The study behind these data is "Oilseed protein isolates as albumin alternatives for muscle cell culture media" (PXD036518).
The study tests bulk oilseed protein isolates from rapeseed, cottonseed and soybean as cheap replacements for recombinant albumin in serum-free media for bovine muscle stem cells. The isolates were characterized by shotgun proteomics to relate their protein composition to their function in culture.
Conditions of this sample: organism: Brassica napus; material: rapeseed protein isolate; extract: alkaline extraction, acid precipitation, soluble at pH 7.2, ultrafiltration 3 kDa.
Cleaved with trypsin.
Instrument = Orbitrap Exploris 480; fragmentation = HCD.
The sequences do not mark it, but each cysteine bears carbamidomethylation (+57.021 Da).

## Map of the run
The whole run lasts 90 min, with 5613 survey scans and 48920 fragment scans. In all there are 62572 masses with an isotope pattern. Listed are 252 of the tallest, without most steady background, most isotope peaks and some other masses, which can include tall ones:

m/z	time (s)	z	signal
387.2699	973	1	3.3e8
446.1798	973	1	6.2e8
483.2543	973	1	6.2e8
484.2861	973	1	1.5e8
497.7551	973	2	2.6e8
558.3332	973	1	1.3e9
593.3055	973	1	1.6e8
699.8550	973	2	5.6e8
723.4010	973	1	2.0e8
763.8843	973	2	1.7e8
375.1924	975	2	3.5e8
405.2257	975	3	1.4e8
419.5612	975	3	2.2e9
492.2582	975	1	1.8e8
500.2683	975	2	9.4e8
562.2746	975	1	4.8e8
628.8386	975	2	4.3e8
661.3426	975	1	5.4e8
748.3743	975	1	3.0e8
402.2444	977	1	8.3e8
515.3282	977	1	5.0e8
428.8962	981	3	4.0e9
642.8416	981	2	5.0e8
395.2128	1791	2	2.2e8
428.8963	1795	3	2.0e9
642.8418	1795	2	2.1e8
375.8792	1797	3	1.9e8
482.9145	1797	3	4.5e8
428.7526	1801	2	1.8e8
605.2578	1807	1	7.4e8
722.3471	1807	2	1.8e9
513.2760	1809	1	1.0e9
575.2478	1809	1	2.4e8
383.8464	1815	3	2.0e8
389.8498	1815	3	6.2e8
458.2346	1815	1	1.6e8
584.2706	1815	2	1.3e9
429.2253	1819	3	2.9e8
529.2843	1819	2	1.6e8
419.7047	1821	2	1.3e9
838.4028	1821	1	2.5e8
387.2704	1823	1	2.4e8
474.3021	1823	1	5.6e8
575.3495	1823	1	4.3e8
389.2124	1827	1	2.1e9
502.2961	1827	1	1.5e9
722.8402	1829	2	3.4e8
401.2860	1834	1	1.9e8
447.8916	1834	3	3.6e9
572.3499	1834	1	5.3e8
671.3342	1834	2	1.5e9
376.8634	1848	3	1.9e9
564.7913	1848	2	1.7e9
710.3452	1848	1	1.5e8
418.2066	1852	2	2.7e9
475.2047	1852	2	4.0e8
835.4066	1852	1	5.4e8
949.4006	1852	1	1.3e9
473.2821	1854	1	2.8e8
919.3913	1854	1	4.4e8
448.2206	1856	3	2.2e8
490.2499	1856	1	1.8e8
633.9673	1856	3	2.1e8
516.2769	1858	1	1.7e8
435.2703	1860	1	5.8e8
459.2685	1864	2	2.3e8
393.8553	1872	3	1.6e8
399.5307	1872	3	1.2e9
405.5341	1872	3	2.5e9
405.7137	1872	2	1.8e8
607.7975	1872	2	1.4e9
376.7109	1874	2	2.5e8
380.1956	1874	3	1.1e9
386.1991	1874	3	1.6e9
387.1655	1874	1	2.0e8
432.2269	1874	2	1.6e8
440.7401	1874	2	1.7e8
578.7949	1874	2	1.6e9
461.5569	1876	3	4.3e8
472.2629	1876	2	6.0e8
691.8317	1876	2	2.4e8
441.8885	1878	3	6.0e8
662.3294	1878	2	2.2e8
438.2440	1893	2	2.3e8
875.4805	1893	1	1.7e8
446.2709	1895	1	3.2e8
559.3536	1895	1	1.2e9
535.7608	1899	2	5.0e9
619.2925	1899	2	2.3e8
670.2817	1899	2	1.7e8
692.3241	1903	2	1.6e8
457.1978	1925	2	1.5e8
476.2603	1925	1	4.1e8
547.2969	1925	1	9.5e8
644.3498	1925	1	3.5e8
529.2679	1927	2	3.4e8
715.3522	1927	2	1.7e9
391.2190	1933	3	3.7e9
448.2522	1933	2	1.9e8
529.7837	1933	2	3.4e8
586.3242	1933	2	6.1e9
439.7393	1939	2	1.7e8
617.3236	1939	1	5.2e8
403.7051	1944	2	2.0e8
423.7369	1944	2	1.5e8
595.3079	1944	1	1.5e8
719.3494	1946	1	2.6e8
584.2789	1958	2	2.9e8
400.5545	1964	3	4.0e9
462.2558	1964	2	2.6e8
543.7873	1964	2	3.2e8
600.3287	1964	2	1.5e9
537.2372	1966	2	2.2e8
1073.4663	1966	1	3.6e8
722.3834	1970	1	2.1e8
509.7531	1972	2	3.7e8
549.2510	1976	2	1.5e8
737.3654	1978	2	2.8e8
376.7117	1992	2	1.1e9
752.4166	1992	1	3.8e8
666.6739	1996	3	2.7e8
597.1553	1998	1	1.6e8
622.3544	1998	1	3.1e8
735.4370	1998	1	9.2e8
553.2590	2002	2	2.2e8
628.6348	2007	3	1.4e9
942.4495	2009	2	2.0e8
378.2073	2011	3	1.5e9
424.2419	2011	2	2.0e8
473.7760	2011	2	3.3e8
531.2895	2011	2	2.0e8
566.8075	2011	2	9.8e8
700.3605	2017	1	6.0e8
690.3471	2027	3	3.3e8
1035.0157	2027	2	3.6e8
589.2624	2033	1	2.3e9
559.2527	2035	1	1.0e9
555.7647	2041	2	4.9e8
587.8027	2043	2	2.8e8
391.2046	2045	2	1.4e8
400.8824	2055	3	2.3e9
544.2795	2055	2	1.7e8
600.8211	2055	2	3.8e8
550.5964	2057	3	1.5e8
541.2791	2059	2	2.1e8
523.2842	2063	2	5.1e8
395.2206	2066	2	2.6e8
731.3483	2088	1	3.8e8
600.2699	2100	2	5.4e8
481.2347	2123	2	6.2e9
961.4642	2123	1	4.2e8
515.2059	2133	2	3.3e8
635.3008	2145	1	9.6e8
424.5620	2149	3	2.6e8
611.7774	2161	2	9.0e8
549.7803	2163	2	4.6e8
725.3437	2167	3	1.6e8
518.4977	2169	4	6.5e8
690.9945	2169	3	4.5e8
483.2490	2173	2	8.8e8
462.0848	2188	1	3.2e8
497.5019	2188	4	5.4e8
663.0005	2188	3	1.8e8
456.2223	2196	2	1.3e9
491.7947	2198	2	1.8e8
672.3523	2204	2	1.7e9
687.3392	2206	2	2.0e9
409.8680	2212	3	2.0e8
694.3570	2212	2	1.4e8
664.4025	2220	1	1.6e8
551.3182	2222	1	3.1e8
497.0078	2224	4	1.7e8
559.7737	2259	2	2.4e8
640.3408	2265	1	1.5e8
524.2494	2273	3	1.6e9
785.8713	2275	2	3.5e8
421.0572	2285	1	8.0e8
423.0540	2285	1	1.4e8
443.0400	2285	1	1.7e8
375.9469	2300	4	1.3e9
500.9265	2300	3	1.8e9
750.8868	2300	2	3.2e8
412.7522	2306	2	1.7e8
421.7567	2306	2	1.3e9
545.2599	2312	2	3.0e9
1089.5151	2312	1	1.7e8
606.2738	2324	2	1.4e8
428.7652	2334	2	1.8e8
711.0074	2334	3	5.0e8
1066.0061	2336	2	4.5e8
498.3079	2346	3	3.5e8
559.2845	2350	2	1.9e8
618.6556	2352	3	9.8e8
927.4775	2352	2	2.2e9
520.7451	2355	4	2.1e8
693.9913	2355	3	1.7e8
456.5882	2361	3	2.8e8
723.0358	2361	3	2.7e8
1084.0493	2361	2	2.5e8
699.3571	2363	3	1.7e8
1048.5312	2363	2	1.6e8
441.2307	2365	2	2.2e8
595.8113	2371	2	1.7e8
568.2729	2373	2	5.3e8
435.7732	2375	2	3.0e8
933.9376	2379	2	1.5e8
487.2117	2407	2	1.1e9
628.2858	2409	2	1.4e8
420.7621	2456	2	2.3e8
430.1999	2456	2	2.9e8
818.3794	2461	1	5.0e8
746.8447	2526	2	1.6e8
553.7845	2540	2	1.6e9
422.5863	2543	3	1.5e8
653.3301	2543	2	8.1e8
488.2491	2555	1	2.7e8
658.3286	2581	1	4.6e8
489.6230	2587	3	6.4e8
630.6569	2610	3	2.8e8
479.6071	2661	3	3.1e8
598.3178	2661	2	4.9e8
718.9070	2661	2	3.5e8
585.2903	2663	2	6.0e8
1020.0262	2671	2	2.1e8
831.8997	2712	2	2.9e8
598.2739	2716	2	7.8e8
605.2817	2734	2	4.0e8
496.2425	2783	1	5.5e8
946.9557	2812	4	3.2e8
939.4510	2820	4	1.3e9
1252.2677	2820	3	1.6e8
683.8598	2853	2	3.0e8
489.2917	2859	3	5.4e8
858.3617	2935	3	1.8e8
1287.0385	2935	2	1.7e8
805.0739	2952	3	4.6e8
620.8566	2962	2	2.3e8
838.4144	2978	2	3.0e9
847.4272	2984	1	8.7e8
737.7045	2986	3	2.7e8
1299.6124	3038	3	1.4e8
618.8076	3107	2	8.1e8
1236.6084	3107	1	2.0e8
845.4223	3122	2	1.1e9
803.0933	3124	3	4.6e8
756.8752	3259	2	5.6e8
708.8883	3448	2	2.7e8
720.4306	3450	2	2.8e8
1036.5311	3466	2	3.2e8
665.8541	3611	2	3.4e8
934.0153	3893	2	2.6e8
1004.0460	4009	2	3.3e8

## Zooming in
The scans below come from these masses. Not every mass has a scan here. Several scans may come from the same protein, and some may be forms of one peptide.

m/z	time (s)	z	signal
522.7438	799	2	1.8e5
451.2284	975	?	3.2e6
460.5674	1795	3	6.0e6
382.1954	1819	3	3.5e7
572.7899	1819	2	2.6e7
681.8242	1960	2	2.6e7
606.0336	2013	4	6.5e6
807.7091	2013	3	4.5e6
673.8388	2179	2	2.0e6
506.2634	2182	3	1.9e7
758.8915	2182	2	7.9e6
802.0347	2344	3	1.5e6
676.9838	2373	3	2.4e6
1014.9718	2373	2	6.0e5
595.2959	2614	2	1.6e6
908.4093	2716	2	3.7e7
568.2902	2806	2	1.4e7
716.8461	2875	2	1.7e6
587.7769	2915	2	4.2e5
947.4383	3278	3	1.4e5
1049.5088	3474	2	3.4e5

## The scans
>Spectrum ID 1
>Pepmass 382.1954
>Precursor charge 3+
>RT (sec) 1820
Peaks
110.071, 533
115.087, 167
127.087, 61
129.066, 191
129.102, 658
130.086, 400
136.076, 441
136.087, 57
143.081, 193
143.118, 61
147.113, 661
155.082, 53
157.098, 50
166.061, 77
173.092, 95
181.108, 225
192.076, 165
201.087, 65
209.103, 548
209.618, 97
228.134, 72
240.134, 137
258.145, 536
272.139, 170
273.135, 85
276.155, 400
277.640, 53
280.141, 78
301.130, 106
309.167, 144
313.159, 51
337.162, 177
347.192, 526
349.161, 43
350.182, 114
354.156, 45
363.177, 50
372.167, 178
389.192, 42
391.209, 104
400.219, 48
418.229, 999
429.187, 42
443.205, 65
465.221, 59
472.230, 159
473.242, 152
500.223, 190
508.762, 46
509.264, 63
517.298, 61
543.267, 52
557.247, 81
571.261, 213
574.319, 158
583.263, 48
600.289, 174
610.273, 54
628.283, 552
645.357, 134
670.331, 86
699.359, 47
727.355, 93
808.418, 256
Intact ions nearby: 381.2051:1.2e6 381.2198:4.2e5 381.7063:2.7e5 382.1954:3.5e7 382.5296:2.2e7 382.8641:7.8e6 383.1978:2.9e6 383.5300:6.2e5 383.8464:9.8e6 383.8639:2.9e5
Sequences that fit: {"GAAHYAGVAAEK": "99%"}
Protein: Seed biotin-containing protein SBP65 (HID58_016451, A0ABQ8DMY3)
Peak labels: 110.07 is imm(H); 115.09 is internal-AA-CO; 129.07 is b2; 129.10 is y1-H2O; 130.09 is y1-NH3; 136.08 is imm(Y); 143.08 is internal-AA; 147.11 is y1; 157.10 is internal-GV; 173.09 is internal-AE-CO; 181.11 is internal-AH-CO; 201.09 is internal-AE; 209.10 is internal-AH; 209.62 is y4²⁺; 228.13 is internal-AGV; 258.15 is y2-H2O; 273.14 is internal-HY-CO; 276.16 is y2; 280.14 is internal-AAH; 301.13 is internal-HY; 309.17 is a4; 337.16 is b4; 347.19 is y3; 372.17 is internal-AHY; 400.22 is y4-H2O; 418.23 is y4; 429.19 is internal-HYAG; 443.21 is internal-AAHY; 472.23 is a5; 473.24 is y9²⁺; 500.22 is b5; 508.76 is y10²⁺; 517.30 is y5; 543.27 is a6; 571.26 is b6; 574.32 is y6; 600.29 is a7; 610.27 is b7-H2O; 628.28 is b7; 645.36 is y7; 699.36 is a8; 727.36 is b8; 808.42 is y8

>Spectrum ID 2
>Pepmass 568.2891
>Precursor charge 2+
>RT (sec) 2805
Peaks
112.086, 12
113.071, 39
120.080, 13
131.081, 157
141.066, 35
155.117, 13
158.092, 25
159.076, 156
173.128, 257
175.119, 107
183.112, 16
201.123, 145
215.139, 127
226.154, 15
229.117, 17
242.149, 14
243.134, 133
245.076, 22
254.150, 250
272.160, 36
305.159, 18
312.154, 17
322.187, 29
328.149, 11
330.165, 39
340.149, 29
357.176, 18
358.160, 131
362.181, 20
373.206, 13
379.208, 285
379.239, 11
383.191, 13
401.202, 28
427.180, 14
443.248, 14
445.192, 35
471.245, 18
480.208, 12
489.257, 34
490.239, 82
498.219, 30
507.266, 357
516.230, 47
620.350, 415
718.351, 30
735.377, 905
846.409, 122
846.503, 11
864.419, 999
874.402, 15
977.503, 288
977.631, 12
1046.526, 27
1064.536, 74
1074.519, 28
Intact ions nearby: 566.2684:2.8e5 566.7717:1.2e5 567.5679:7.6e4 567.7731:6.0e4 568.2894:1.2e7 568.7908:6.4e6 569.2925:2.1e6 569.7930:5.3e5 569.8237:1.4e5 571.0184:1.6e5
Sequences that fit: {"ASLEDIQGFR": "99%"}
Protein: Seed biotin-containing protein SBP65 (HID58_016451, A0ABQ8DMY3)
Peak labels: 112.09 is imm(R-NH3); 120.08 is imm(F); 131.08 is a2; 141.07 is b2-H2O; 158.09 is y1-NH3; 159.08 is b2; 173.13 is internal-SL-CO; 175.12 is y1; 183.11 is internal-SL-H2O; 201.12 is internal-SL; 215.14 is internal-LE-CO; 229.12 is internal-DI; 242.15 is internal-IQ; 243.13 is internal-LE; 245.08 is internal-ED; 254.15 is b3-H2O; 272.16 is b3; 305.16 is y2-NH3; 312.15 is internal-SLE-H2O; 322.19 is y2; 330.17 is internal-SLE; 340.15 is internal-LED-H2O; 357.18 is internal-DIQ; 358.16 is internal-LED; 362.18 is y3-NH3; 373.21 is a4; 379.21 is y3; 383.19 is b4-H2O; 401.20 is b4; 445.19 is internal-SLED; 471.25 is internal-LEDI; 489.26 is y8²⁺; 490.24 is y4-NH3; 498.22 is b5-H2O; 507.27 is y4; 516.23 is b5; 620.35 is y5; 718.35 is y6-NH3; 735.38 is y6; 846.41 is y7-H2O; 864.42 is y7; 977.50 is y8; 1046.53 is y9-H2O; 1064.54 is y9

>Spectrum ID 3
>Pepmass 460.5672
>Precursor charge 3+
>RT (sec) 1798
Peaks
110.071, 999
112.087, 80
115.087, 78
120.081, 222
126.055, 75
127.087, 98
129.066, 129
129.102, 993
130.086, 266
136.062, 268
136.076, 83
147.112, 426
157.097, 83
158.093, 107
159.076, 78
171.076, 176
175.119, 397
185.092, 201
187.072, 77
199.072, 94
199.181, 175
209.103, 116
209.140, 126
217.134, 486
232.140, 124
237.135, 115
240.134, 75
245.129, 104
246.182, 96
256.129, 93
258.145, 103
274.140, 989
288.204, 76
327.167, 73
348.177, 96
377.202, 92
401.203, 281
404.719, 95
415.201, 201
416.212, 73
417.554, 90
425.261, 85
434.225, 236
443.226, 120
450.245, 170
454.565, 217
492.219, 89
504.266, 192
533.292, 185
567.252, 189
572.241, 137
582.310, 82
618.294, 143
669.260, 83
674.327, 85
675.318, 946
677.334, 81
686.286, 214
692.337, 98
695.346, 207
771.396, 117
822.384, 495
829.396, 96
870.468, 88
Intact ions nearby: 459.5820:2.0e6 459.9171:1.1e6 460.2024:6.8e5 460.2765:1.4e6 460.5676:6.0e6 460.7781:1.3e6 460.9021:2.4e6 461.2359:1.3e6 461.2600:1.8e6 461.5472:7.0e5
Sequences that fit: {"ESGVHVTHVGTEK": "99%"}
Protein: Seed biotin-containing protein SBP65 (HID58_016451, A0ABQ8DMY3)
Peak labels: 110.07 is imm(H); 129.10 is y1-H2O; 130.09 is y1-NH3; 147.11 is y1; 199.07 is b2-H2O; 209.10 is y4-NH3²⁺; 258.15 is y2-H2O; 327.17 is y6-NH3²⁺; 377.20 is y3; 415.20 is b8-H2O²⁺; 416.21 is y4-H2O; 417.55 is y12³⁺; 434.23 is y4; 454.57 is precursor-H2O³⁺; 492.22 is b5-H2O; 504.27 is y9²⁺; 533.29 is y5; 582.31 is y11²⁺; 692.34 is b7-H2O; 771.40 is y7; 829.40 is b8-H2O; 870.47 is y8

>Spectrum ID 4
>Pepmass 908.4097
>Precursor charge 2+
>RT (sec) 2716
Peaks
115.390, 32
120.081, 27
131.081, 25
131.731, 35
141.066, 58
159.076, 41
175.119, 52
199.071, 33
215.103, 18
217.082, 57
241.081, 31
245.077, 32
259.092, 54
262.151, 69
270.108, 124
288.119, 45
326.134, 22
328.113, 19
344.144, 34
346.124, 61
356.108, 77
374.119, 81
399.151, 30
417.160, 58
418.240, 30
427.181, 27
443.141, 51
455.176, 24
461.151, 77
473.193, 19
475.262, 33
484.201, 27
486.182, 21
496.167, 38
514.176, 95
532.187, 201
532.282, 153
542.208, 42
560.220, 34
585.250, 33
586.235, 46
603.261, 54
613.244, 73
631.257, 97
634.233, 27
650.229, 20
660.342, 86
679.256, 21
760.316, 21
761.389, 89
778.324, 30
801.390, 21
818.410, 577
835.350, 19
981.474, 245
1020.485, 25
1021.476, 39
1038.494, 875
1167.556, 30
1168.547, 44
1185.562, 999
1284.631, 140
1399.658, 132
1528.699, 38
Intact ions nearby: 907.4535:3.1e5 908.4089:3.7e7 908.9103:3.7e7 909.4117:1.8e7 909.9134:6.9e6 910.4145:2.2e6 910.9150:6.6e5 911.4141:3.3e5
Sequences that fit: {"ASEEDVFGYGTQGGGVSR": "99%"}
Protein: Seed biotin-containing protein SBP65 (HID58_016451, A0ABQ8DMY3)
Peak labels: 120.08 is imm(F); 131.08 is a2; 141.07 is b2-H2O; 159.08 is b2; 175.12 is y1; 199.07 is internal-SE-H2O; 215.10 is internal-DV; 217.08 is internal-SE; 241.08 is internal-EE-H2O; 245.08 is internal-ED; 259.09 is internal-EE; 262.15 is y2; 270.11 is b3-H2O; 288.12 is b3; 326.13 is internal-EDV-H2O; 328.11 is internal-SEE-H2O; 344.14 is internal-EDV; 346.12 is internal-SEE; 356.11 is internal-EED-H2O; 374.12 is internal-EED; 399.15 is b4-H2O; 417.16 is b4; 418.24 is y4; 461.15 is internal-SEED; 475.26 is y5; 514.18 is b5-H2O; 532.19 is b5; 532.28 is y6; 603.26 is a6; 613.24 is b6-H2O; 631.26 is b6; 660.34 is y7; 760.32 is b7-H2O; 761.39 is y8; 778.32 is b7; 801.39 is y9-NH3; 818.41 is y9; 835.35 is b8; 981.47 is y10; 1020.49 is y11-H2O; 1021.48 is y11-NH3; 1038.49 is y11; 1167.56 is y12-H2O; 1168.55 is y12-NH3; 1185.56 is y12; 1284.63 is y13; 1399.66 is y14; 1528.70 is y15

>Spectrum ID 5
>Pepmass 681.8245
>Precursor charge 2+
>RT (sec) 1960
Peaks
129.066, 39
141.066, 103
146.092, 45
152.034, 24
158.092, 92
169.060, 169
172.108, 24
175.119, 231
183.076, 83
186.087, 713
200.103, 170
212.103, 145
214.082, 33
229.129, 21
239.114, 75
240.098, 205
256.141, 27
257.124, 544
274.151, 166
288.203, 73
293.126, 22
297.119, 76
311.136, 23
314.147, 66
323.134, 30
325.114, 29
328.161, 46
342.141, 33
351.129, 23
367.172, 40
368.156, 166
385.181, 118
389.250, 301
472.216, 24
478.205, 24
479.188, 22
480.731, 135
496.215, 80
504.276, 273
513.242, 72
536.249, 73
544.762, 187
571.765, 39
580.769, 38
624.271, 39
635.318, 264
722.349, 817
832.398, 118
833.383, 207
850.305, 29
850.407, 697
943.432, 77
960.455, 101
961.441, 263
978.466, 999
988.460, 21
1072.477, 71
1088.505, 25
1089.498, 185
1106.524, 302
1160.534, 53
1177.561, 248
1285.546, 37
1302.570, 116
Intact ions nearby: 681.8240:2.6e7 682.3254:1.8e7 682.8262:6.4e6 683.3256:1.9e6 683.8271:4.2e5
Sequences that fit: {"ANAQQQSMDTIR": "99%"}
Protein: Seed biotin-containing protein SBP65 (HID58_016451, A0ABQ8DMY3)
Peak labels: 158.09 is a2; 169.06 is b2-NH3; 172.11 is internal-AQ-CO; 175.12 is y1; 186.09 is b2; 200.10 is internal-AQ; 229.13 is a3; 239.11 is b3-H2O; 240.10 is b3-NH3; 257.12 is b3; 288.20 is y2; 314.15 is internal-NAQ; 328.16 is internal-AQQ; 367.17 is b4-H2O; 368.16 is b4-NH3; 385.18 is b4; 389.25 is y3; 472.22 is internal-QQQS; 480.73 is y8-H2O²⁺; 496.22 is b5-NH3; 504.28 is y4; 513.24 is b5; 544.76 is y9-H2O²⁺; 580.77 is y10-NH3²⁺; 624.27 is b6-NH3; 635.32 is y5; 722.35 is y6; 832.40 is y7-H2O; 833.38 is y7-NH3; 850.41 is y7; 960.46 is y8-H2O; 961.44 is y8-NH3; 978.47 is y8; 1088.51 is y9-H2O; 1089.50 is y9-NH3; 1106.52 is y9; 1160.53 is y10-NH3; 1177.56 is y10

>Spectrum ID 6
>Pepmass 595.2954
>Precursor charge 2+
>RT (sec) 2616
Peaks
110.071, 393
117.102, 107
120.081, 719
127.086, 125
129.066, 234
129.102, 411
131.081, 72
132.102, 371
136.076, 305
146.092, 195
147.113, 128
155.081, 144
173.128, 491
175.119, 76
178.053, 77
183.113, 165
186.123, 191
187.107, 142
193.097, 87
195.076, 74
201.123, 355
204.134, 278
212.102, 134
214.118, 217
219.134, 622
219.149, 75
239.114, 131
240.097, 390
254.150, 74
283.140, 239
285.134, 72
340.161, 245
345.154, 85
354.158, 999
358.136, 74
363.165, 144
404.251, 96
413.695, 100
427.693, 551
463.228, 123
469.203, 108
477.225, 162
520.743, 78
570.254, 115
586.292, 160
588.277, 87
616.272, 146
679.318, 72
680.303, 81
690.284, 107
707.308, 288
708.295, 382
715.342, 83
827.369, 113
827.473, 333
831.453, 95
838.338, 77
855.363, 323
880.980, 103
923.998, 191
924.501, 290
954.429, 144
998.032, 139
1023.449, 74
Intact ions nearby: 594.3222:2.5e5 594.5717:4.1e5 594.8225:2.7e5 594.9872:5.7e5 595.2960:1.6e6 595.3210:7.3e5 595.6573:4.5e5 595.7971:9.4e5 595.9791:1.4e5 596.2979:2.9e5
Sequences that fit: {"QQETTHFVSL": "70%"}
Protein: Seed biotin-containing protein SBP65 (HID58_016451, A0ABQ8DMY3), if the peptide is right
Peak labels: 110.07 is imm(H); 120.08 is imm(F); 132.10 is y1; 187.11 is internal-VS; 201.12 is y2-H2O; 219.13 is y2; 239.11 is b2-H2O; 240.10 is b2-NH3; 285.13 is internal-HF; 340.16 is internal-TTH; 354.16 is b6-H2O²⁺; 363.17 is b6²⁺; 427.69 is b7-H2O²⁺; 469.20 is b4-H2O; 477.23 is b8-H2O²⁺; 520.74 is b9-H2O²⁺; 570.25 is b5-H2O; 586.29 is precursor-H2O²⁺; 707.31 is b6-H2O; 708.30 is b6-NH3; 855.36 is b7-NH3; 954.43 is b8-NH3

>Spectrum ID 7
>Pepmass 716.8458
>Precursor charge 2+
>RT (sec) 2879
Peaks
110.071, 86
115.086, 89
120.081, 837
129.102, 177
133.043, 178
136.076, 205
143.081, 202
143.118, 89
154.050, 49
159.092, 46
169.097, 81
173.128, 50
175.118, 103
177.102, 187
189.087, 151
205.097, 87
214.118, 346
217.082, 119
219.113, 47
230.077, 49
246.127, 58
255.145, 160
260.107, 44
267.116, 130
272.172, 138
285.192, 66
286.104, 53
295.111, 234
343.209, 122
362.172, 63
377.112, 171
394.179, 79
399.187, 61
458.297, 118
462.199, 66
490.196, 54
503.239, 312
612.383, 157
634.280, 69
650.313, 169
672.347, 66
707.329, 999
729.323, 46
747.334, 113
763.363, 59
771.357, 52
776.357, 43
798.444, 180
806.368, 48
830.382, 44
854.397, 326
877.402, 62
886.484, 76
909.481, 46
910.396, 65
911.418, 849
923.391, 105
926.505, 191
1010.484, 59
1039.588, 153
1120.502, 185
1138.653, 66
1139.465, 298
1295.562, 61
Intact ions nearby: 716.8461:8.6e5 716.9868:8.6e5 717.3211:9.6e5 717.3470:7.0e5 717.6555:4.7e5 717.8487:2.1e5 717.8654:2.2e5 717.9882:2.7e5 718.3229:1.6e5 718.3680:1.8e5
Sequences that fit: {"AAAVGWTAAHFTTE": "85%"}
Protein: Seed biotin-containing protein SBP65 (HID58_016451, A0ABQ8DMY3)
Peak labels: 110.07 is imm(H); 115.09 is a2; 120.08 is imm(F); 143.08 is b2; 159.09 is imm(W); 214.12 is b3; 634.28 is y5; 776.36 is y7; 877.40 is y8; 1120.50 is y10

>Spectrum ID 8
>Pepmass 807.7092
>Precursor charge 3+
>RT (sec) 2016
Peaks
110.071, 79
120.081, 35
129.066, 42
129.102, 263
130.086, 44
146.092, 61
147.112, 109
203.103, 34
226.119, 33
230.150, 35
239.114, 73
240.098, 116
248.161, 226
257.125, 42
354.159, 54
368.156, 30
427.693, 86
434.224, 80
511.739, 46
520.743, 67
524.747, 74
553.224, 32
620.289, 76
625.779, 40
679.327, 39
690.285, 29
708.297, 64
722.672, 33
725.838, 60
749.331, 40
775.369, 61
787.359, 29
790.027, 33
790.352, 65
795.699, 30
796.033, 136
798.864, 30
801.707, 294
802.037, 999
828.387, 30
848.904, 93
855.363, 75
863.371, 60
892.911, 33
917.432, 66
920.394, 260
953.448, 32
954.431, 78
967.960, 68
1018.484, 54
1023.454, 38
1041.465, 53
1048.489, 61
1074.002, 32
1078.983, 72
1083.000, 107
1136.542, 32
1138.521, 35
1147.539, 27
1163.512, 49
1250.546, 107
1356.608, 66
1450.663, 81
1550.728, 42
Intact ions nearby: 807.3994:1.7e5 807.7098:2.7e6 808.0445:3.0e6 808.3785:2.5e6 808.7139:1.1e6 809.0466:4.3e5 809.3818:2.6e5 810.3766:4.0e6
Sequences that fit: {"QQETTHFVSLSDKGNEGEGETK": "99%"}
Protein: Seed biotin-containing protein SBP65 (HID58_016451, A0ABQ8DMY3)
Peak labels: 110.07 is imm(H); 120.08 is imm(F); 129.10 is y1-H2O; 130.09 is y1-NH3; 147.11 is y1; 203.10 is internal-TT; 230.15 is y2-H2O; 239.11 is b2-H2O; 240.10 is b2-NH3; 248.16 is y2; 257.13 is b2; 354.16 is b6-H2O²⁺; 368.16 is b3-H2O; 427.69 is b7-H2O²⁺; 434.22 is y4; 520.74 is b9-H2O²⁺; 524.75 is y10²⁺; 620.29 is y6; 625.78 is y12²⁺; 679.33 is y19³⁺; 708.30 is b6-NH3; 725.84 is y14²⁺; 749.33 is y7; 775.37 is y15²⁺; 801.71 is precursor-H2O³⁺; 802.04 is precursor-NH3³⁺; 828.39 is b15-NH3²⁺; 848.90 is y16²⁺; 855.36 is b7-NH3; 863.37 is y8; 892.91 is b16-NH3²⁺; 917.43 is y17²⁺; 920.39 is y9; 953.45 is b8-H2O; 954.43 is b8-NH3; 967.96 is y18²⁺; 1018.48 is y19²⁺; 1041.47 is b9-NH3; 1048.49 is y10; 1074.00 is y20-H2O²⁺; 1083.00 is y20²⁺; 1138.52 is y21-NH3²⁺; 1163.51 is y11; 1250.55 is y12; 1356.61 is b12-NH3; 1450.66 is y14

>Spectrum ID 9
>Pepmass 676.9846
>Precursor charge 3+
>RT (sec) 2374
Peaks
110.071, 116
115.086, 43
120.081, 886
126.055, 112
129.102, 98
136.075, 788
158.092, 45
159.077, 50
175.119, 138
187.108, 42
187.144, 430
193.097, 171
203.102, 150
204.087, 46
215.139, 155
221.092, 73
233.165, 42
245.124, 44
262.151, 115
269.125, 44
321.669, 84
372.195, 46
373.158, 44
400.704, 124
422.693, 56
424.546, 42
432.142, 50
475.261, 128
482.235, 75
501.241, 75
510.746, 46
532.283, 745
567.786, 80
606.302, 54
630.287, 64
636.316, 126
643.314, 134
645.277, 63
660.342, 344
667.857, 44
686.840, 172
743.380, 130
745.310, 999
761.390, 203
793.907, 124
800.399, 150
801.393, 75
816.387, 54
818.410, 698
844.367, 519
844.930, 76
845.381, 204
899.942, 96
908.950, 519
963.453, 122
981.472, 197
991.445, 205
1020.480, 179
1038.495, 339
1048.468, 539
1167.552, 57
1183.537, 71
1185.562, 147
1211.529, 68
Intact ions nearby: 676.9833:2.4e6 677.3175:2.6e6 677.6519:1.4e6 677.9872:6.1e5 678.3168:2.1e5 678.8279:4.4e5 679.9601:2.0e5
Relative to scan 4, this peptide measures about 213.13 Da heavier. The peaks in common include that scan's y5, y6, y7, y8, y9, y10, y11 and y12. Shifted by that mass: that scan's b2 to 372.20 (b4 here), b3 to 501.24 (b5 here), b4 to 630.29 (b6 here), b5 to 745.31 (b7 here), b7 to 991.45 (b9 here).
Sequences that fit: {"GRASEEDVFGYGTQGGGVSR": "99%"}
Protein: Seed biotin-containing protein SBP65 (HID58_016451, A0ABQ8DMY3)
Peak labels: 120.08 is imm(F); 136.08 is imm(Y); 158.09 is y1-NH3; 159.08 is internal-AS; 175.12 is y1; 187.11 is internal-VS; 193.10 is internal-GY-CO; 221.09 is internal-GY; 245.12 is y2-NH3; 262.15 is y2; 321.67 is y7-H2O²⁺; 372.20 is b4; 373.16 is b7²⁺; 400.70 is y9-H2O²⁺; 422.69 is b8²⁺; 475.26 is y5; 482.24 is y10-H2O²⁺; 501.24 is b5; 510.75 is y11-H2O²⁺; 532.28 is y6; 630.29 is b6; 643.31 is y7-NH3; 660.34 is y7; 743.38 is y8-H2O; 745.31 is b7; 761.39 is y8; 800.40 is y9-H2O; 818.41 is y9; 963.45 is a9; 981.47 is y10; 991.45 is b9; 1020.48 is y11-H2O; 1038.50 is y11; 1048.47 is b10; 1167.55 is y12-H2O; 1183.54 is a11; 1185.56 is y12; 1211.53 is b11

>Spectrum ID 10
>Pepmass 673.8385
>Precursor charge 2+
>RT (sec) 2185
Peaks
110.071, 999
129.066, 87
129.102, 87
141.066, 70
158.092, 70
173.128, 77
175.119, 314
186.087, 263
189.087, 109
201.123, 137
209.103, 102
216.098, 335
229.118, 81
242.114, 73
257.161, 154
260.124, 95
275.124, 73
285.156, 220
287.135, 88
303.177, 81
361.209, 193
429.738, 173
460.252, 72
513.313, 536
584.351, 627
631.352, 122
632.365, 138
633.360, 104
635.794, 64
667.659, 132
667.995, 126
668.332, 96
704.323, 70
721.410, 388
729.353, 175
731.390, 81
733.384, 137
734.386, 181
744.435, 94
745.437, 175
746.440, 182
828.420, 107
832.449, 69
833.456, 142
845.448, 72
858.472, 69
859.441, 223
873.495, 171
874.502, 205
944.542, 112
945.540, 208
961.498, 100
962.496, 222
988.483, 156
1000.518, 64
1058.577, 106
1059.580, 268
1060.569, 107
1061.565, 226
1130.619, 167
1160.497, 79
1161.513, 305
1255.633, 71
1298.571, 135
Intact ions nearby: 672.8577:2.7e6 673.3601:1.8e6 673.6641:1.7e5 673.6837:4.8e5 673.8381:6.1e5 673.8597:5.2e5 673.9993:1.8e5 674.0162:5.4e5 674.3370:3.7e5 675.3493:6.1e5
Sequences that fit: {"TGTVEGAVGYAGHK": "80%"}
Protein: Seed biotin-containing protein SBP65 (HID58_016451, A0ABQ8DMY3), if the peptide is right
Peak labels: 110.07 is imm(H); 129.10 is y1-H2O; 141.07 is b2-H2O; 242.11 is b3-H2O; 260.12 is b3; 731.39 is y7; 859.44 is y9; 988.48 is y10

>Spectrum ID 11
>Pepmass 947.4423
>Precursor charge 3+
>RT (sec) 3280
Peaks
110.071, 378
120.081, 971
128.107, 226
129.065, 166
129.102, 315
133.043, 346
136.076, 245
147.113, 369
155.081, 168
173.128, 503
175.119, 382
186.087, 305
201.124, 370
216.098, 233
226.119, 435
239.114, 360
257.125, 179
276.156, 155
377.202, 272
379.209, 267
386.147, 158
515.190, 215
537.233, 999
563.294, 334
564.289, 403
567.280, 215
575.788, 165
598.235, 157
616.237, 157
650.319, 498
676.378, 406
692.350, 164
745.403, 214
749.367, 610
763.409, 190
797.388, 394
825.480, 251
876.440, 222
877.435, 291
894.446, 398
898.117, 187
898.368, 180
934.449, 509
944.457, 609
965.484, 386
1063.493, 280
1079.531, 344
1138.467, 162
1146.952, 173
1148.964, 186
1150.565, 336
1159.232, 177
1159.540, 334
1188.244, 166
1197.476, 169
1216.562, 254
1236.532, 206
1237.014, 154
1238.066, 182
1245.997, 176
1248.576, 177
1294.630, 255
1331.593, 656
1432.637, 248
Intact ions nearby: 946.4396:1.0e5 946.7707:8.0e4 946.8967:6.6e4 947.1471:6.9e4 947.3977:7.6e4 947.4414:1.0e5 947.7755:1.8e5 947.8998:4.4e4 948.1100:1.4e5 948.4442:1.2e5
Sequences that fit: {"HTGPGILSMANAGSNTN(deam)GSQFFICTEK": "85%"}
Protein: Peptidyl-prolyl cis-trans isomerase (HID58_032472, A0ABQ8BWF6)
Peak labels: 110.07 is imm(H); 120.08 is imm(F); 129.07 is internal-AG; 129.10 is y1-H2O; 133.04 is imm(C(cam)); 147.11 is y1; 155.08 is internal-GP; 173.13 is internal-LS-CO; 186.09 is internal-AN; 201.12 is internal-LS; 216.10 is internal-NT; 239.11 is b2; 257.13 is internal-ANA; 276.16 is y2; 377.20 is y3; 537.23 is y4; 563.29 is b6; 567.28 is b12-NH3²⁺; 575.79 is b12²⁺; 650.32 is y5; 676.38 is b7; 745.40 is b8-H2O; 763.41 is b8; 797.39 is y6; 876.44 is b9-H2O; 894.45 is b9; 944.46 is y7; 965.48 is b10; 1079.53 is b11; 1150.57 is b12; 1159.54 is y9; 1216.56 is y10; 1294.63 is b14; 1331.59 is y11; 1432.64 is y12

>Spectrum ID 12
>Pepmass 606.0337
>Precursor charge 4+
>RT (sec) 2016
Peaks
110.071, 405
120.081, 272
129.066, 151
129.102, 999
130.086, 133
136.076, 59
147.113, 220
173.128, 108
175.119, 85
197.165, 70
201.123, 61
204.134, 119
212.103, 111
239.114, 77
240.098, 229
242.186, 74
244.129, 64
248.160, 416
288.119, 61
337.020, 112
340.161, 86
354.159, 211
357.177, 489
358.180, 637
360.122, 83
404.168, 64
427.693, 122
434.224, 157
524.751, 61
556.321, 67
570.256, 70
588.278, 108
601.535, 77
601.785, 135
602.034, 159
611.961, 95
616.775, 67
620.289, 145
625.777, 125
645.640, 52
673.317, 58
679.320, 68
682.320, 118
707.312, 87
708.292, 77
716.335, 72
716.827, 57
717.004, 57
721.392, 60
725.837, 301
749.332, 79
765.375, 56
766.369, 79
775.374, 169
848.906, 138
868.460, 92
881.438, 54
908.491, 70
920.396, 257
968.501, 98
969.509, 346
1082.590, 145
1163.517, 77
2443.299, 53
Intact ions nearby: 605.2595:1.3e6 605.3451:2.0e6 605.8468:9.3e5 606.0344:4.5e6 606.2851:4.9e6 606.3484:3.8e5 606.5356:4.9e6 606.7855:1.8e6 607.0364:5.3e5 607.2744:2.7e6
Same neutral mass as scan 8, at another charge and at about the same time. The peaks in common include that scan's y9, y10²⁺, y11, y12²⁺, y14²⁺, y15²⁺, y16²⁺ and y19³⁺.
Sequences that fit: {"QQETTHFVSLSDKGNEGEGETK": "99%"}
Protein: Seed biotin-containing protein SBP65 (HID58_016451, A0ABQ8DMY3)
Peak labels: 110.07 is imm(H); 120.08 is imm(F); 129.10 is y1-H2O; 130.09 is y1-NH3; 147.11 is y1; 173.13 is internal-SL-CO; 201.12 is internal-SL; 239.11 is b2-H2O; 240.10 is b2-NH3; 244.13 is internal-DK; 248.16 is y2; 288.12 is internal-GET; 340.16 is internal-TTH; 354.16 is b6-H2O²⁺; 427.69 is b7-H2O²⁺; 434.22 is y4; 524.75 is y10²⁺; 570.26 is b5-H2O; 601.54 is precursor-H2O⁴⁺; 601.79 is precursor-H2O⁴⁺ iso1; 602.03 is precursor-H2O⁴⁺ iso2; 611.96 is y17³⁺; 616.78 is y12-H2O²⁺; 620.29 is y6; 625.78 is y12²⁺; 645.64 is y18³⁺; 673.32 is y13-H2O²⁺; 679.32 is y19³⁺; 682.32 is y13²⁺; 707.31 is b6-H2O; 708.29 is b6-NH3; 716.83 is y14-H2O²⁺; 725.84 is y14²⁺; 749.33 is y7; 766.37 is y15-H2O²⁺; 775.37 is y15²⁺; 848.91 is y16²⁺; 920.40 is y9; 1163.52 is y11

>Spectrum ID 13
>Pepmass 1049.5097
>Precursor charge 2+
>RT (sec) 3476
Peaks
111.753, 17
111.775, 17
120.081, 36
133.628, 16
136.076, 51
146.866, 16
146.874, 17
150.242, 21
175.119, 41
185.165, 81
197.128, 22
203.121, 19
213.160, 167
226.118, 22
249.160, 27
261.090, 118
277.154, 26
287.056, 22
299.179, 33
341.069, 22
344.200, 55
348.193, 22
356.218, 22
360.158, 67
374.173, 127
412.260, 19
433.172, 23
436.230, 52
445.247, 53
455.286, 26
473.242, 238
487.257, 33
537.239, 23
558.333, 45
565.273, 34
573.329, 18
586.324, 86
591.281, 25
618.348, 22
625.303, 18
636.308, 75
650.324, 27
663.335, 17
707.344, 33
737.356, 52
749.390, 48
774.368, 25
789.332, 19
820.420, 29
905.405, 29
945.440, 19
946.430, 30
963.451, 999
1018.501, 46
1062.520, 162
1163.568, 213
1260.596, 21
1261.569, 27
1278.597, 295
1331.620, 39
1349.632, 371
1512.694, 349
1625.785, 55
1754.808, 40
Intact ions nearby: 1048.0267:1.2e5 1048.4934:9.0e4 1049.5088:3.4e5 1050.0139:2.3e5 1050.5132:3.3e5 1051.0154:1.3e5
Sequences that fit: {"IVMELYADTVPETAENFR": "99%"}
Protein: Peptidyl-prolyl cis-trans isomerase (HID58_032472, A0ABQ8BWF6)
Peak labels: 120.08 is imm(F); 136.08 is imm(Y); 175.12 is y1; 185.17 is a2; 197.13 is internal-VP; 213.16 is b2; 249.16 is internal-LY-CO; 261.09 is internal-ME; 277.15 is internal-LY; 344.20 is b3; 348.19 is internal-LYA; 360.16 is internal-VME; 374.17 is internal-MEL; 436.23 is y3; 445.25 is a4; 473.24 is b4; 537.24 is internal-MELY; 558.33 is a5; 565.27 is y4; 586.32 is b5; 636.31 is y5; 737.36 is y6; 749.39 is b6; 820.42 is b7; 945.44 is y8-H2O; 946.43 is y8-NH3; 963.45 is y8; 1062.52 is y9; 1163.57 is y10; 1261.57 is y11-NH3; 1278.60 is y11; 1331.62 is y12-H2O; 1349.63 is y12; 1512.69 is y13; 1625.79 is y14; 1754.81 is y15

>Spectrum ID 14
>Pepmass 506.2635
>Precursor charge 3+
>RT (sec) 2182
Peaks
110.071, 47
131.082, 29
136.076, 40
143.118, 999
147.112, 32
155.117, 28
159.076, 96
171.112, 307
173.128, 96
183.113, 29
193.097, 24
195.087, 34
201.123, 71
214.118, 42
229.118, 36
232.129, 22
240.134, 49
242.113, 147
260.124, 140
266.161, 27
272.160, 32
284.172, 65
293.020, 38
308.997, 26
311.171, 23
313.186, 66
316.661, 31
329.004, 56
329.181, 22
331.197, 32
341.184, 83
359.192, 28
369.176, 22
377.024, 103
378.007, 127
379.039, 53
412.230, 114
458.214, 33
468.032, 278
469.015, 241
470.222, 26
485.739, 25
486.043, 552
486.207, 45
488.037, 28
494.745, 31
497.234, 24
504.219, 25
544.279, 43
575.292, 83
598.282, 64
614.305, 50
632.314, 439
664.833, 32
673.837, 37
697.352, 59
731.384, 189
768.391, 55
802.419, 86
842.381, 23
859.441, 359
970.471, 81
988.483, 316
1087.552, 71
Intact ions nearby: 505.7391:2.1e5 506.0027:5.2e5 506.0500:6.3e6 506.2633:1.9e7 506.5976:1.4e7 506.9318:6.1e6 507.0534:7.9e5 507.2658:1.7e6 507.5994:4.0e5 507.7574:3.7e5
Sequences that fit: {"AVTGTVEGAVGYAGHK": "99%"}
Protein: Seed biotin-containing protein SBP65 (HID58_016451, A0ABQ8DMY3)
Peak labels: 110.07 is imm(H); 131.08 is internal-TG-CO; 136.08 is imm(Y); 143.12 is a2; 147.11 is y1; 159.08 is internal-TG; 171.11 is b2; 173.13 is internal-VT-CO; 183.11 is internal-VT-H2O; 195.09 is internal-GH; 201.12 is internal-VT; 229.12 is internal-VE; 242.11 is internal-TGT-H2O; 260.12 is internal-TGT; 266.16 is y2-H2O; 272.16 is b3; 284.17 is y2; 311.17 is b4-H2O; 316.66 is y6²⁺; 329.18 is b4; 359.19 is internal-VTGT; 412.23 is y4; 485.74 is y10-H2O²⁺; 494.75 is y10²⁺; 544.28 is y11²⁺; 575.29 is y5; 614.31 is y13-H2O²⁺; 632.31 is y6; 664.83 is y14-H2O²⁺; 673.84 is y14²⁺; 697.35 is b8-H2O; 731.38 is y7; 768.39 is b9-H2O; 802.42 is y8; 859.44 is y9; 970.47 is y10-H2O; 988.48 is y10; 1087.55 is y11

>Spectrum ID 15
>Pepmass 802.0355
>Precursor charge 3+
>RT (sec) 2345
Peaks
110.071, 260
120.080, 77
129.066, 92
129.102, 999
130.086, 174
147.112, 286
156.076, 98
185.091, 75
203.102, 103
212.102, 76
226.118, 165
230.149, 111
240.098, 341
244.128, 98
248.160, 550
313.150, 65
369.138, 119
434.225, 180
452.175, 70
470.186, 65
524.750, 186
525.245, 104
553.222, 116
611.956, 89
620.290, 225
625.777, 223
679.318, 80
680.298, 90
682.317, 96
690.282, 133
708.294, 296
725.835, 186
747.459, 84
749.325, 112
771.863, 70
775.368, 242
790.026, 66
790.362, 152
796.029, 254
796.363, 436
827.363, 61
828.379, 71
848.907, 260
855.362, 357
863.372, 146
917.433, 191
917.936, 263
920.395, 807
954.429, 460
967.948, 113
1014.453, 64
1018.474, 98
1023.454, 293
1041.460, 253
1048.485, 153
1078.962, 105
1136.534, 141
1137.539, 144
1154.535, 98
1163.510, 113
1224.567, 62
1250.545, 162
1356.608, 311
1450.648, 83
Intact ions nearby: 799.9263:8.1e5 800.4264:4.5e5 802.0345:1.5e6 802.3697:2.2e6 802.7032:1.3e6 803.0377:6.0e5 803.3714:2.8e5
Compared with scan 12, the neutral mass is about 17.02 Da lighter. The peaks in common include scan 12's y10²⁺, y11, y12²⁺, y13²⁺, y14²⁺, y15²⁺, y16²⁺ and y19³⁺.
Sequences that fit: {"(pyro)-QQETTHFVSLSDKGNEGEGETK": "99%"}
Protein: Seed biotin-containing protein SBP65 (HID58_016451, A0ABQ8DMY3)
Peak labels: 110.07 is imm(H); 120.08 is imm(F); 129.10 is y1-H2O; 130.09 is y1-NH3; 147.11 is y1; 185.09 is internal-TT-H2O; 203.10 is internal-TT; 212.10 is a2; 230.15 is y2-H2O; 240.10 is b2; 244.13 is internal-DK; 248.16 is y2; 369.14 is b3; 434.23 is y4; 452.18 is b4-H2O; 470.19 is b4; 524.75 is y10²⁺; 553.22 is b5-H2O; 620.29 is y6; 625.78 is y12²⁺; 679.32 is y19³⁺; 680.30 is a6; 682.32 is y13²⁺; 690.28 is b6-H2O; 708.29 is b6; 725.84 is y14²⁺; 749.33 is y7; 775.37 is y15²⁺; 796.03 is precursor-H2O³⁺; 796.36 is precursor-NH3³⁺; 827.36 is a7; 828.38 is b15²⁺; 848.91 is y16²⁺; 855.36 is b7; 863.37 is y8; 917.43 is y17²⁺; 917.94 is y17²⁺ iso1; 920.40 is y9; 954.43 is b8; 967.95 is y18²⁺; 1014.45 is b19²⁺; 1018.47 is y19²⁺; 1023.45 is b9-H2O; 1041.46 is b9; 1048.49 is y10; 1078.96 is b20²⁺; 1136.53 is b10-H2O; 1137.54 is b10-H2O iso1; 1154.54 is b10; 1163.51 is y11; 1224.57 is b11-NH3; 1250.55 is y12; 1356.61 is b12; 1450.65 is y14

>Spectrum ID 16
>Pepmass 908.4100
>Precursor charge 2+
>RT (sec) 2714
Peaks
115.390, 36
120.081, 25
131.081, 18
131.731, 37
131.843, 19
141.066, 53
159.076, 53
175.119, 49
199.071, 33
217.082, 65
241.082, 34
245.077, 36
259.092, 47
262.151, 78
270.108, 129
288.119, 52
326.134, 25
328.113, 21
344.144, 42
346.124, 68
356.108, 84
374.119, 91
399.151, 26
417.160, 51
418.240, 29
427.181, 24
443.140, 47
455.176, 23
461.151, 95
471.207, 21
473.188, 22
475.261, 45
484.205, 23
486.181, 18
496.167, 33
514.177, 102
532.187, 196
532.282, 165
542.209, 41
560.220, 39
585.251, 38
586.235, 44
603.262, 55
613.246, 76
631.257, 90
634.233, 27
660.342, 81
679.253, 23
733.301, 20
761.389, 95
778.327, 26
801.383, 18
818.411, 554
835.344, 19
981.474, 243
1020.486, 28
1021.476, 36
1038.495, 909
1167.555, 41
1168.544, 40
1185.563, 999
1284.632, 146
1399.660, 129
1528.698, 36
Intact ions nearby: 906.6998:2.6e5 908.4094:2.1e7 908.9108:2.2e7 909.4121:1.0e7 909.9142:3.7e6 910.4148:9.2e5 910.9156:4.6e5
The same precursor as scan 4 and at about the same time. Shared peaks include that scan's y8, y9, y10, y11, y12, y13, y14 and y15.
Sequences that fit: {"ASEEDVFGYGTQGGGVSR": "99%"}
Protein: Seed biotin-containing protein SBP65 (HID58_016451, A0ABQ8DMY3)
Peak labels: 120.08 is imm(F); 131.08 is a2; 141.07 is b2-H2O; 159.08 is b2; 175.12 is y1; 199.07 is internal-SE-H2O; 217.08 is internal-SE; 241.08 is internal-EE-H2O; 245.08 is internal-ED; 259.09 is internal-EE; 262.15 is y2; 270.11 is b3-H2O; 288.12 is b3; 326.13 is internal-EDV-H2O; 328.11 is internal-SEE-H2O; 344.14 is internal-EDV; 346.12 is internal-SEE; 356.11 is internal-EED-H2O; 374.12 is internal-EED; 399.15 is b4-H2O; 417.16 is b4; 418.24 is y4; 461.15 is internal-SEED; 473.19 is internal-EEDV; 475.26 is y5; 514.18 is b5-H2O; 532.19 is b5; 532.28 is y6; 603.26 is a6; 613.25 is b6-H2O; 631.26 is b6; 660.34 is y7; 761.39 is y8; 778.33 is b7; 801.38 is y9-NH3; 818.41 is y9; 835.34 is b8; 981.47 is y10; 1020.49 is y11-H2O; 1021.48 is y11-NH3; 1038.50 is y11; 1167.56 is y12-H2O; 1168.54 is y12-NH3; 1185.56 is y12; 1284.63 is y13; 1399.66 is y14; 1528.70 is y15

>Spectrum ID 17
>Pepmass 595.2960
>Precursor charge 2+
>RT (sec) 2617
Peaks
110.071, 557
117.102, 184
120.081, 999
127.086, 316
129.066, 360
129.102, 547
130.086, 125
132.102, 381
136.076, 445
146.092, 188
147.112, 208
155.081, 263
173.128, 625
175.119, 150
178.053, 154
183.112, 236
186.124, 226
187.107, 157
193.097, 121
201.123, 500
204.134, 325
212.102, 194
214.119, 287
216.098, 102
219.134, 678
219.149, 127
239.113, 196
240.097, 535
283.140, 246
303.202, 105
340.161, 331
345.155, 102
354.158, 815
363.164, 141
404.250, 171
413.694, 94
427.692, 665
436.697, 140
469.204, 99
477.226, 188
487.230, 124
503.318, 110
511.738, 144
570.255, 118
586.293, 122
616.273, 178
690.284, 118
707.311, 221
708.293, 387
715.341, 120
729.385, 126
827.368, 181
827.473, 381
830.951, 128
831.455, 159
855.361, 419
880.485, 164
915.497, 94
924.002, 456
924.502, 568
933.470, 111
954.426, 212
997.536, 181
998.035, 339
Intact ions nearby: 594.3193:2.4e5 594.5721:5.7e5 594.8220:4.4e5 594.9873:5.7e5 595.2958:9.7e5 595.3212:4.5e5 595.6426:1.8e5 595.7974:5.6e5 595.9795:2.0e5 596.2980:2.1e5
Sequences that fit: {"QQETTHFVSL": "99%"}
Protein: Seed biotin-containing protein SBP65 (HID58_016451, A0ABQ8DMY3)
Peak labels: 110.07 is imm(H); 120.08 is imm(F); 132.10 is y1; 187.11 is internal-VS; 201.12 is y2-H2O; 219.13 is y2; 239.11 is b2-H2O; 240.10 is b2-NH3; 340.16 is internal-TTH; 354.16 is b6-H2O²⁺; 363.16 is b6²⁺; 427.69 is b7-H2O²⁺; 436.70 is b7²⁺; 469.20 is b4-H2O; 477.23 is b8-H2O²⁺; 487.23 is internal-TTHF; 570.26 is b5-H2O; 586.29 is precursor-H2O²⁺; 707.31 is b6-H2O; 708.29 is b6-NH3; 855.36 is b7-NH3; 933.47 is y8; 954.43 is b8-NH3

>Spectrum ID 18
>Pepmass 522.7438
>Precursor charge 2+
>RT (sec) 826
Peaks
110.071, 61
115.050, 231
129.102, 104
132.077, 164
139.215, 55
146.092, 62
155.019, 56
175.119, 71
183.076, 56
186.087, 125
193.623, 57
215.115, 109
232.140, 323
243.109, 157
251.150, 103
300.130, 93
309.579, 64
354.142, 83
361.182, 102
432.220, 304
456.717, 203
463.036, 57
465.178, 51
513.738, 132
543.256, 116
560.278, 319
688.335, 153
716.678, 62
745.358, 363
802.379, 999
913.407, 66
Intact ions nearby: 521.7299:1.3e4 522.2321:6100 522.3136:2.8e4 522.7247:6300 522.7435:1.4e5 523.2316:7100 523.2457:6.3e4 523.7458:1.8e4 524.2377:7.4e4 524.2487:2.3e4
Sequences that fit: {"GGQGGQQAEGR": "99%"}
Protein: Seed biotin-containing protein SBP65 (HID58_016451, A0ABQ8DMY3)
Peak labels: 115.05 is b2; 175.12 is y1; 186.09 is internal-GQ; 215.12 is a3; 232.14 is y2; 243.11 is b3; 300.13 is b4; 361.18 is y3; 432.22 is y4; 456.72 is y9-H2O²⁺; 513.74 is precursor-H2O²⁺; 543.26 is y5-NH3; 560.28 is y5; 688.34 is y6; 745.36 is y7; 802.38 is y8; 913.41 is y9-NH3

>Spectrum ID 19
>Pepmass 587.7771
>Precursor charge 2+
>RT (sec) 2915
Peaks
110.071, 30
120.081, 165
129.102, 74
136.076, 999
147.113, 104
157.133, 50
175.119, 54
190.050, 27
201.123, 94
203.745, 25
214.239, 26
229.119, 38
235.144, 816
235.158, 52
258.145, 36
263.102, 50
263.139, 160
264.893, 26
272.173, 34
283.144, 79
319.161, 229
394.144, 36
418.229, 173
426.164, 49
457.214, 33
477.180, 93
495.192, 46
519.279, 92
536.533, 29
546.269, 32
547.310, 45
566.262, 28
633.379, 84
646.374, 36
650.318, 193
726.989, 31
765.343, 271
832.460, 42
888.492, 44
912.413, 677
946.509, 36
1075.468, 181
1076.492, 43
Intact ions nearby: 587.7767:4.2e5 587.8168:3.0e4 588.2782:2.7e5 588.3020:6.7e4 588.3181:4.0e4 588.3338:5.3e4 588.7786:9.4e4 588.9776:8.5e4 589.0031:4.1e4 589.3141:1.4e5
Sequences that fit: {"VYFDMTVGDK": "99%"}
Protein: Peptidyl-prolyl cis-trans isomerase (HID58_032472, A0ABQ8BWF6)
Peak labels: 120.08 is imm(F); 129.10 is y1-H2O; 136.08 is imm(Y); 147.11 is y1; 201.12 is internal-TV; 235.14 is a2; 258.15 is internal-TVG; 263.10 is internal-FD; 263.14 is b2; 319.16 is y3; 394.14 is internal-FDM; 418.23 is y4; 426.16 is internal-YFD; 495.19 is internal-FDMT; 519.28 is y5; 650.32 is y6; 765.34 is y7; 912.41 is y8; 1075.47 is y9

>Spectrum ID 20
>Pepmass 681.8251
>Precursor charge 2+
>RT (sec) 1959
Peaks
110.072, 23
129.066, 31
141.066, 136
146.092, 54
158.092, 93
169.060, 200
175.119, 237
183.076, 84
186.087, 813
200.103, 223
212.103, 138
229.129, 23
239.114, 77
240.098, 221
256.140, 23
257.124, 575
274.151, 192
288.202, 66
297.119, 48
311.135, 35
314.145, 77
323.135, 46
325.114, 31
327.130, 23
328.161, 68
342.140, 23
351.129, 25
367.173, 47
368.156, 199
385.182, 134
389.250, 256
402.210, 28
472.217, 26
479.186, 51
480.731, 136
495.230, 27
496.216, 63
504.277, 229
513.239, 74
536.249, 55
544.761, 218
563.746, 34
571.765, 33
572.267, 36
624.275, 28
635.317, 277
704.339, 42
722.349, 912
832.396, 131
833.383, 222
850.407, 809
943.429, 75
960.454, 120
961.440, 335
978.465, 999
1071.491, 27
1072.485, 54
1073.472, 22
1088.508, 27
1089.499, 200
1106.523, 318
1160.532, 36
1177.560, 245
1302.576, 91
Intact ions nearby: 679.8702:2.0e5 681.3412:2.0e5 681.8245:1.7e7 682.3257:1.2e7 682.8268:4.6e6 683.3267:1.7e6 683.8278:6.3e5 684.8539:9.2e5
Same precursor as scan 5 and at about the same time. Shared peaks include that scan's y3, y4, y5, y6, y7, y8, y9 and y10.
Sequences that fit: {"ANAQQQSMDTIR": "99%"}
Protein: Seed biotin-containing protein SBP65 (HID58_016451, A0ABQ8DMY3)
Peak labels: 158.09 is a2; 169.06 is b2-NH3; 175.12 is y1; 186.09 is b2; 200.10 is internal-AQ; 229.13 is a3; 239.11 is b3-H2O; 240.10 is b3-NH3; 257.12 is b3; 288.20 is y2; 314.15 is internal-NAQ; 328.16 is internal-AQQ; 367.17 is b4-H2O; 368.16 is b4-NH3; 385.18 is b4; 389.25 is y3; 472.22 is internal-QQQS; 480.73 is y8-H2O²⁺; 495.23 is b5-H2O; 496.22 is b5-NH3; 504.28 is y4; 513.24 is b5; 544.76 is y9-H2O²⁺; 624.28 is b6-NH3; 635.32 is y5; 704.34 is y6-H2O; 722.35 is y6; 832.40 is y7-H2O; 833.38 is y7-NH3; 850.41 is y7; 960.45 is y8-H2O; 961.44 is y8-NH3; 978.47 is y8; 1088.51 is y9-H2O; 1089.50 is y9-NH3; 1106.52 is y9; 1160.53 is y10-NH3; 1177.56 is y10

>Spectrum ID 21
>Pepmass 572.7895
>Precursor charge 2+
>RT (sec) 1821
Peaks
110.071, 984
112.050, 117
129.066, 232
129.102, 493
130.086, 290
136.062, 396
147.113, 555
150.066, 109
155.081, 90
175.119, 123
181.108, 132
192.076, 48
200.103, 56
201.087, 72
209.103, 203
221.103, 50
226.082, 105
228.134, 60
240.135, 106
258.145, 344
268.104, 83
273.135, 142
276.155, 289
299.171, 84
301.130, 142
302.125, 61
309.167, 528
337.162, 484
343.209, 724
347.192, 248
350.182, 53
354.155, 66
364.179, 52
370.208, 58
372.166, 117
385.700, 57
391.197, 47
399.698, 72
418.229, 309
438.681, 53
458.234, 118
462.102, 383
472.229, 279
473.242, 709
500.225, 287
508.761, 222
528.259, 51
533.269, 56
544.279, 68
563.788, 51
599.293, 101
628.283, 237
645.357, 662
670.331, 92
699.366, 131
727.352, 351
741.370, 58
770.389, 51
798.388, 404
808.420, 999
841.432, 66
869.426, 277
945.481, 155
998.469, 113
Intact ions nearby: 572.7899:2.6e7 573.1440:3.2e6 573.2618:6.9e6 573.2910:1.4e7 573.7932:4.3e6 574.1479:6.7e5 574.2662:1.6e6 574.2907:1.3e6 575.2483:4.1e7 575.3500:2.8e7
The same neutral mass as scan 1, at another charge and at about the same time. The peaks in common include scan 1's y1, y2, y3, y4, y7, y8, y9²⁺ and y10²⁺.
Sequences that fit: {"GAAHYAGVAAEK": "99%"}
Protein: Seed biotin-containing protein SBP65 (HID58_016451, A0ABQ8DMY3)
Peak labels: 110.07 is imm(H); 129.07 is b2; 129.10 is y1-H2O; 130.09 is y1-NH3; 147.11 is y1; 181.11 is internal-AH-CO; 200.10 is b3; 201.09 is internal-AE; 209.10 is internal-AH; 228.13 is internal-AGV; 258.15 is y2-H2O; 273.14 is internal-HY-CO; 276.16 is y2; 299.17 is internal-AGVA; 301.13 is internal-HY; 309.17 is a4; 337.16 is b4; 347.19 is y3; 364.18 is b8²⁺; 372.17 is internal-AHY; 391.20 is internal-YAGV; 399.70 is b9²⁺; 418.23 is y4; 472.23 is a5; 473.24 is y9²⁺; 500.23 is b5; 508.76 is y10²⁺; 544.28 is y11²⁺; 563.79 is precursor-H2O²⁺; 628.28 is b7; 645.36 is y7; 727.35 is b8; 770.39 is a9; 798.39 is b9; 808.42 is y8; 841.43 is a10; 869.43 is b10; 945.48 is y9; 998.47 is b11

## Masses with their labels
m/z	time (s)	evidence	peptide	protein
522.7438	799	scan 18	GGQGGQQAEGR	Seed biotin-containing protein SBP65 (A0ABQ8DMY3)
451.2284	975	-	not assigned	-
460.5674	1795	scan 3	ESGVHVTHVGTEK	Seed biotin-containing protein SBP65 (A0ABQ8DMY3)
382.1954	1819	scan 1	GAAHYAGVAAEK	Seed biotin-containing protein SBP65 (A0ABQ8DMY3)
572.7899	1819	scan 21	GAAHYAGVAAEK	Seed biotin-containing protein SBP65 (A0ABQ8DMY3)
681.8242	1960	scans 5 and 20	ANAQQQSMDTIR	Seed biotin-containing protein SBP65 (A0ABQ8DMY3)
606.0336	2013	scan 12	QQETTHFVSLSDKGNEGEGETK	Seed biotin-containing protein SBP65 (A0ABQ8DMY3)
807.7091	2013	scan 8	QQETTHFVSLSDKGNEGEGETK	Seed biotin-containing protein SBP65 (A0ABQ8DMY3)
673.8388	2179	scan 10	TGTVEGAVGYAGHK (uncertain)	Seed biotin-containing protein SBP65 (A0ABQ8DMY3), if the peptide is right
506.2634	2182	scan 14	AVTGTVEGAVGYAGHK	Seed biotin-containing protein SBP65 (A0ABQ8DMY3)
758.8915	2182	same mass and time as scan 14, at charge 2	AVTGTVEGAVGYAGHK	Seed biotin-containing protein SBP65 (A0ABQ8DMY3)
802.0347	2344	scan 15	(pyro)-QQETTHFVSLSDKGNEGEGETK	Seed biotin-containing protein SBP65 (A0ABQ8DMY3)
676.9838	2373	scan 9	GRASEEDVFGYGTQGGGVSR	Seed biotin-containing protein SBP65 (A0ABQ8DMY3)
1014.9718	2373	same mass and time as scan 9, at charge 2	GRASEEDVFGYGTQGGGVSR	Seed biotin-containing protein SBP65 (A0ABQ8DMY3)
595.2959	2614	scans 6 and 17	QQETTHFVSL	Seed biotin-containing protein SBP65 (A0ABQ8DMY3)
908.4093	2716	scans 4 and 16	ASEEDVFGYGTQGGGVSR	Seed biotin-containing protein SBP65 (A0ABQ8DMY3)
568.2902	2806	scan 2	ASLEDIQGFR	Seed biotin-containing protein SBP65 (A0ABQ8DMY3)
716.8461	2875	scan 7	AAAVGWTAAHFTTE	Seed biotin-containing protein SBP65 (A0ABQ8DMY3)
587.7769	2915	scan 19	VYFDMTVGDK	Peptidyl-prolyl cis-trans isomerase (A0ABQ8BWF6)
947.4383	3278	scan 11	HTGPGILSMANAGSNTN(deam)GSQFFICTEK	Peptidyl-prolyl cis-trans isomerase (A0ABQ8BWF6)
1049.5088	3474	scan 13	IVMELYADTVPETAENFR	Peptidyl-prolyl cis-trans isomerase (A0ABQ8BWF6)

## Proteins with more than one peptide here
- Scans 1, 2, 3, 4, 5, 7, 8, 9, 12, 14, 15, 16, 17, 18, 20 and 21: 11 peptides of Seed biotin-containing protein SBP65 (HID58_016451, A0ABQ8DMY3). These scans cover residues 46-67, 101-122, 138-148, 151-163, 487-512, 520-535 and 603-622 of its 689 residues. Scans 6 and 10 may belong here too.
- Scans 11, 13 and 19: 3 peptides of Peptidyl-prolyl cis-trans isomerase (HID58_032472, A0ABQ8BWF6). These scans cover residues 6-15, 20-37 and 99-125 of its 171 residues.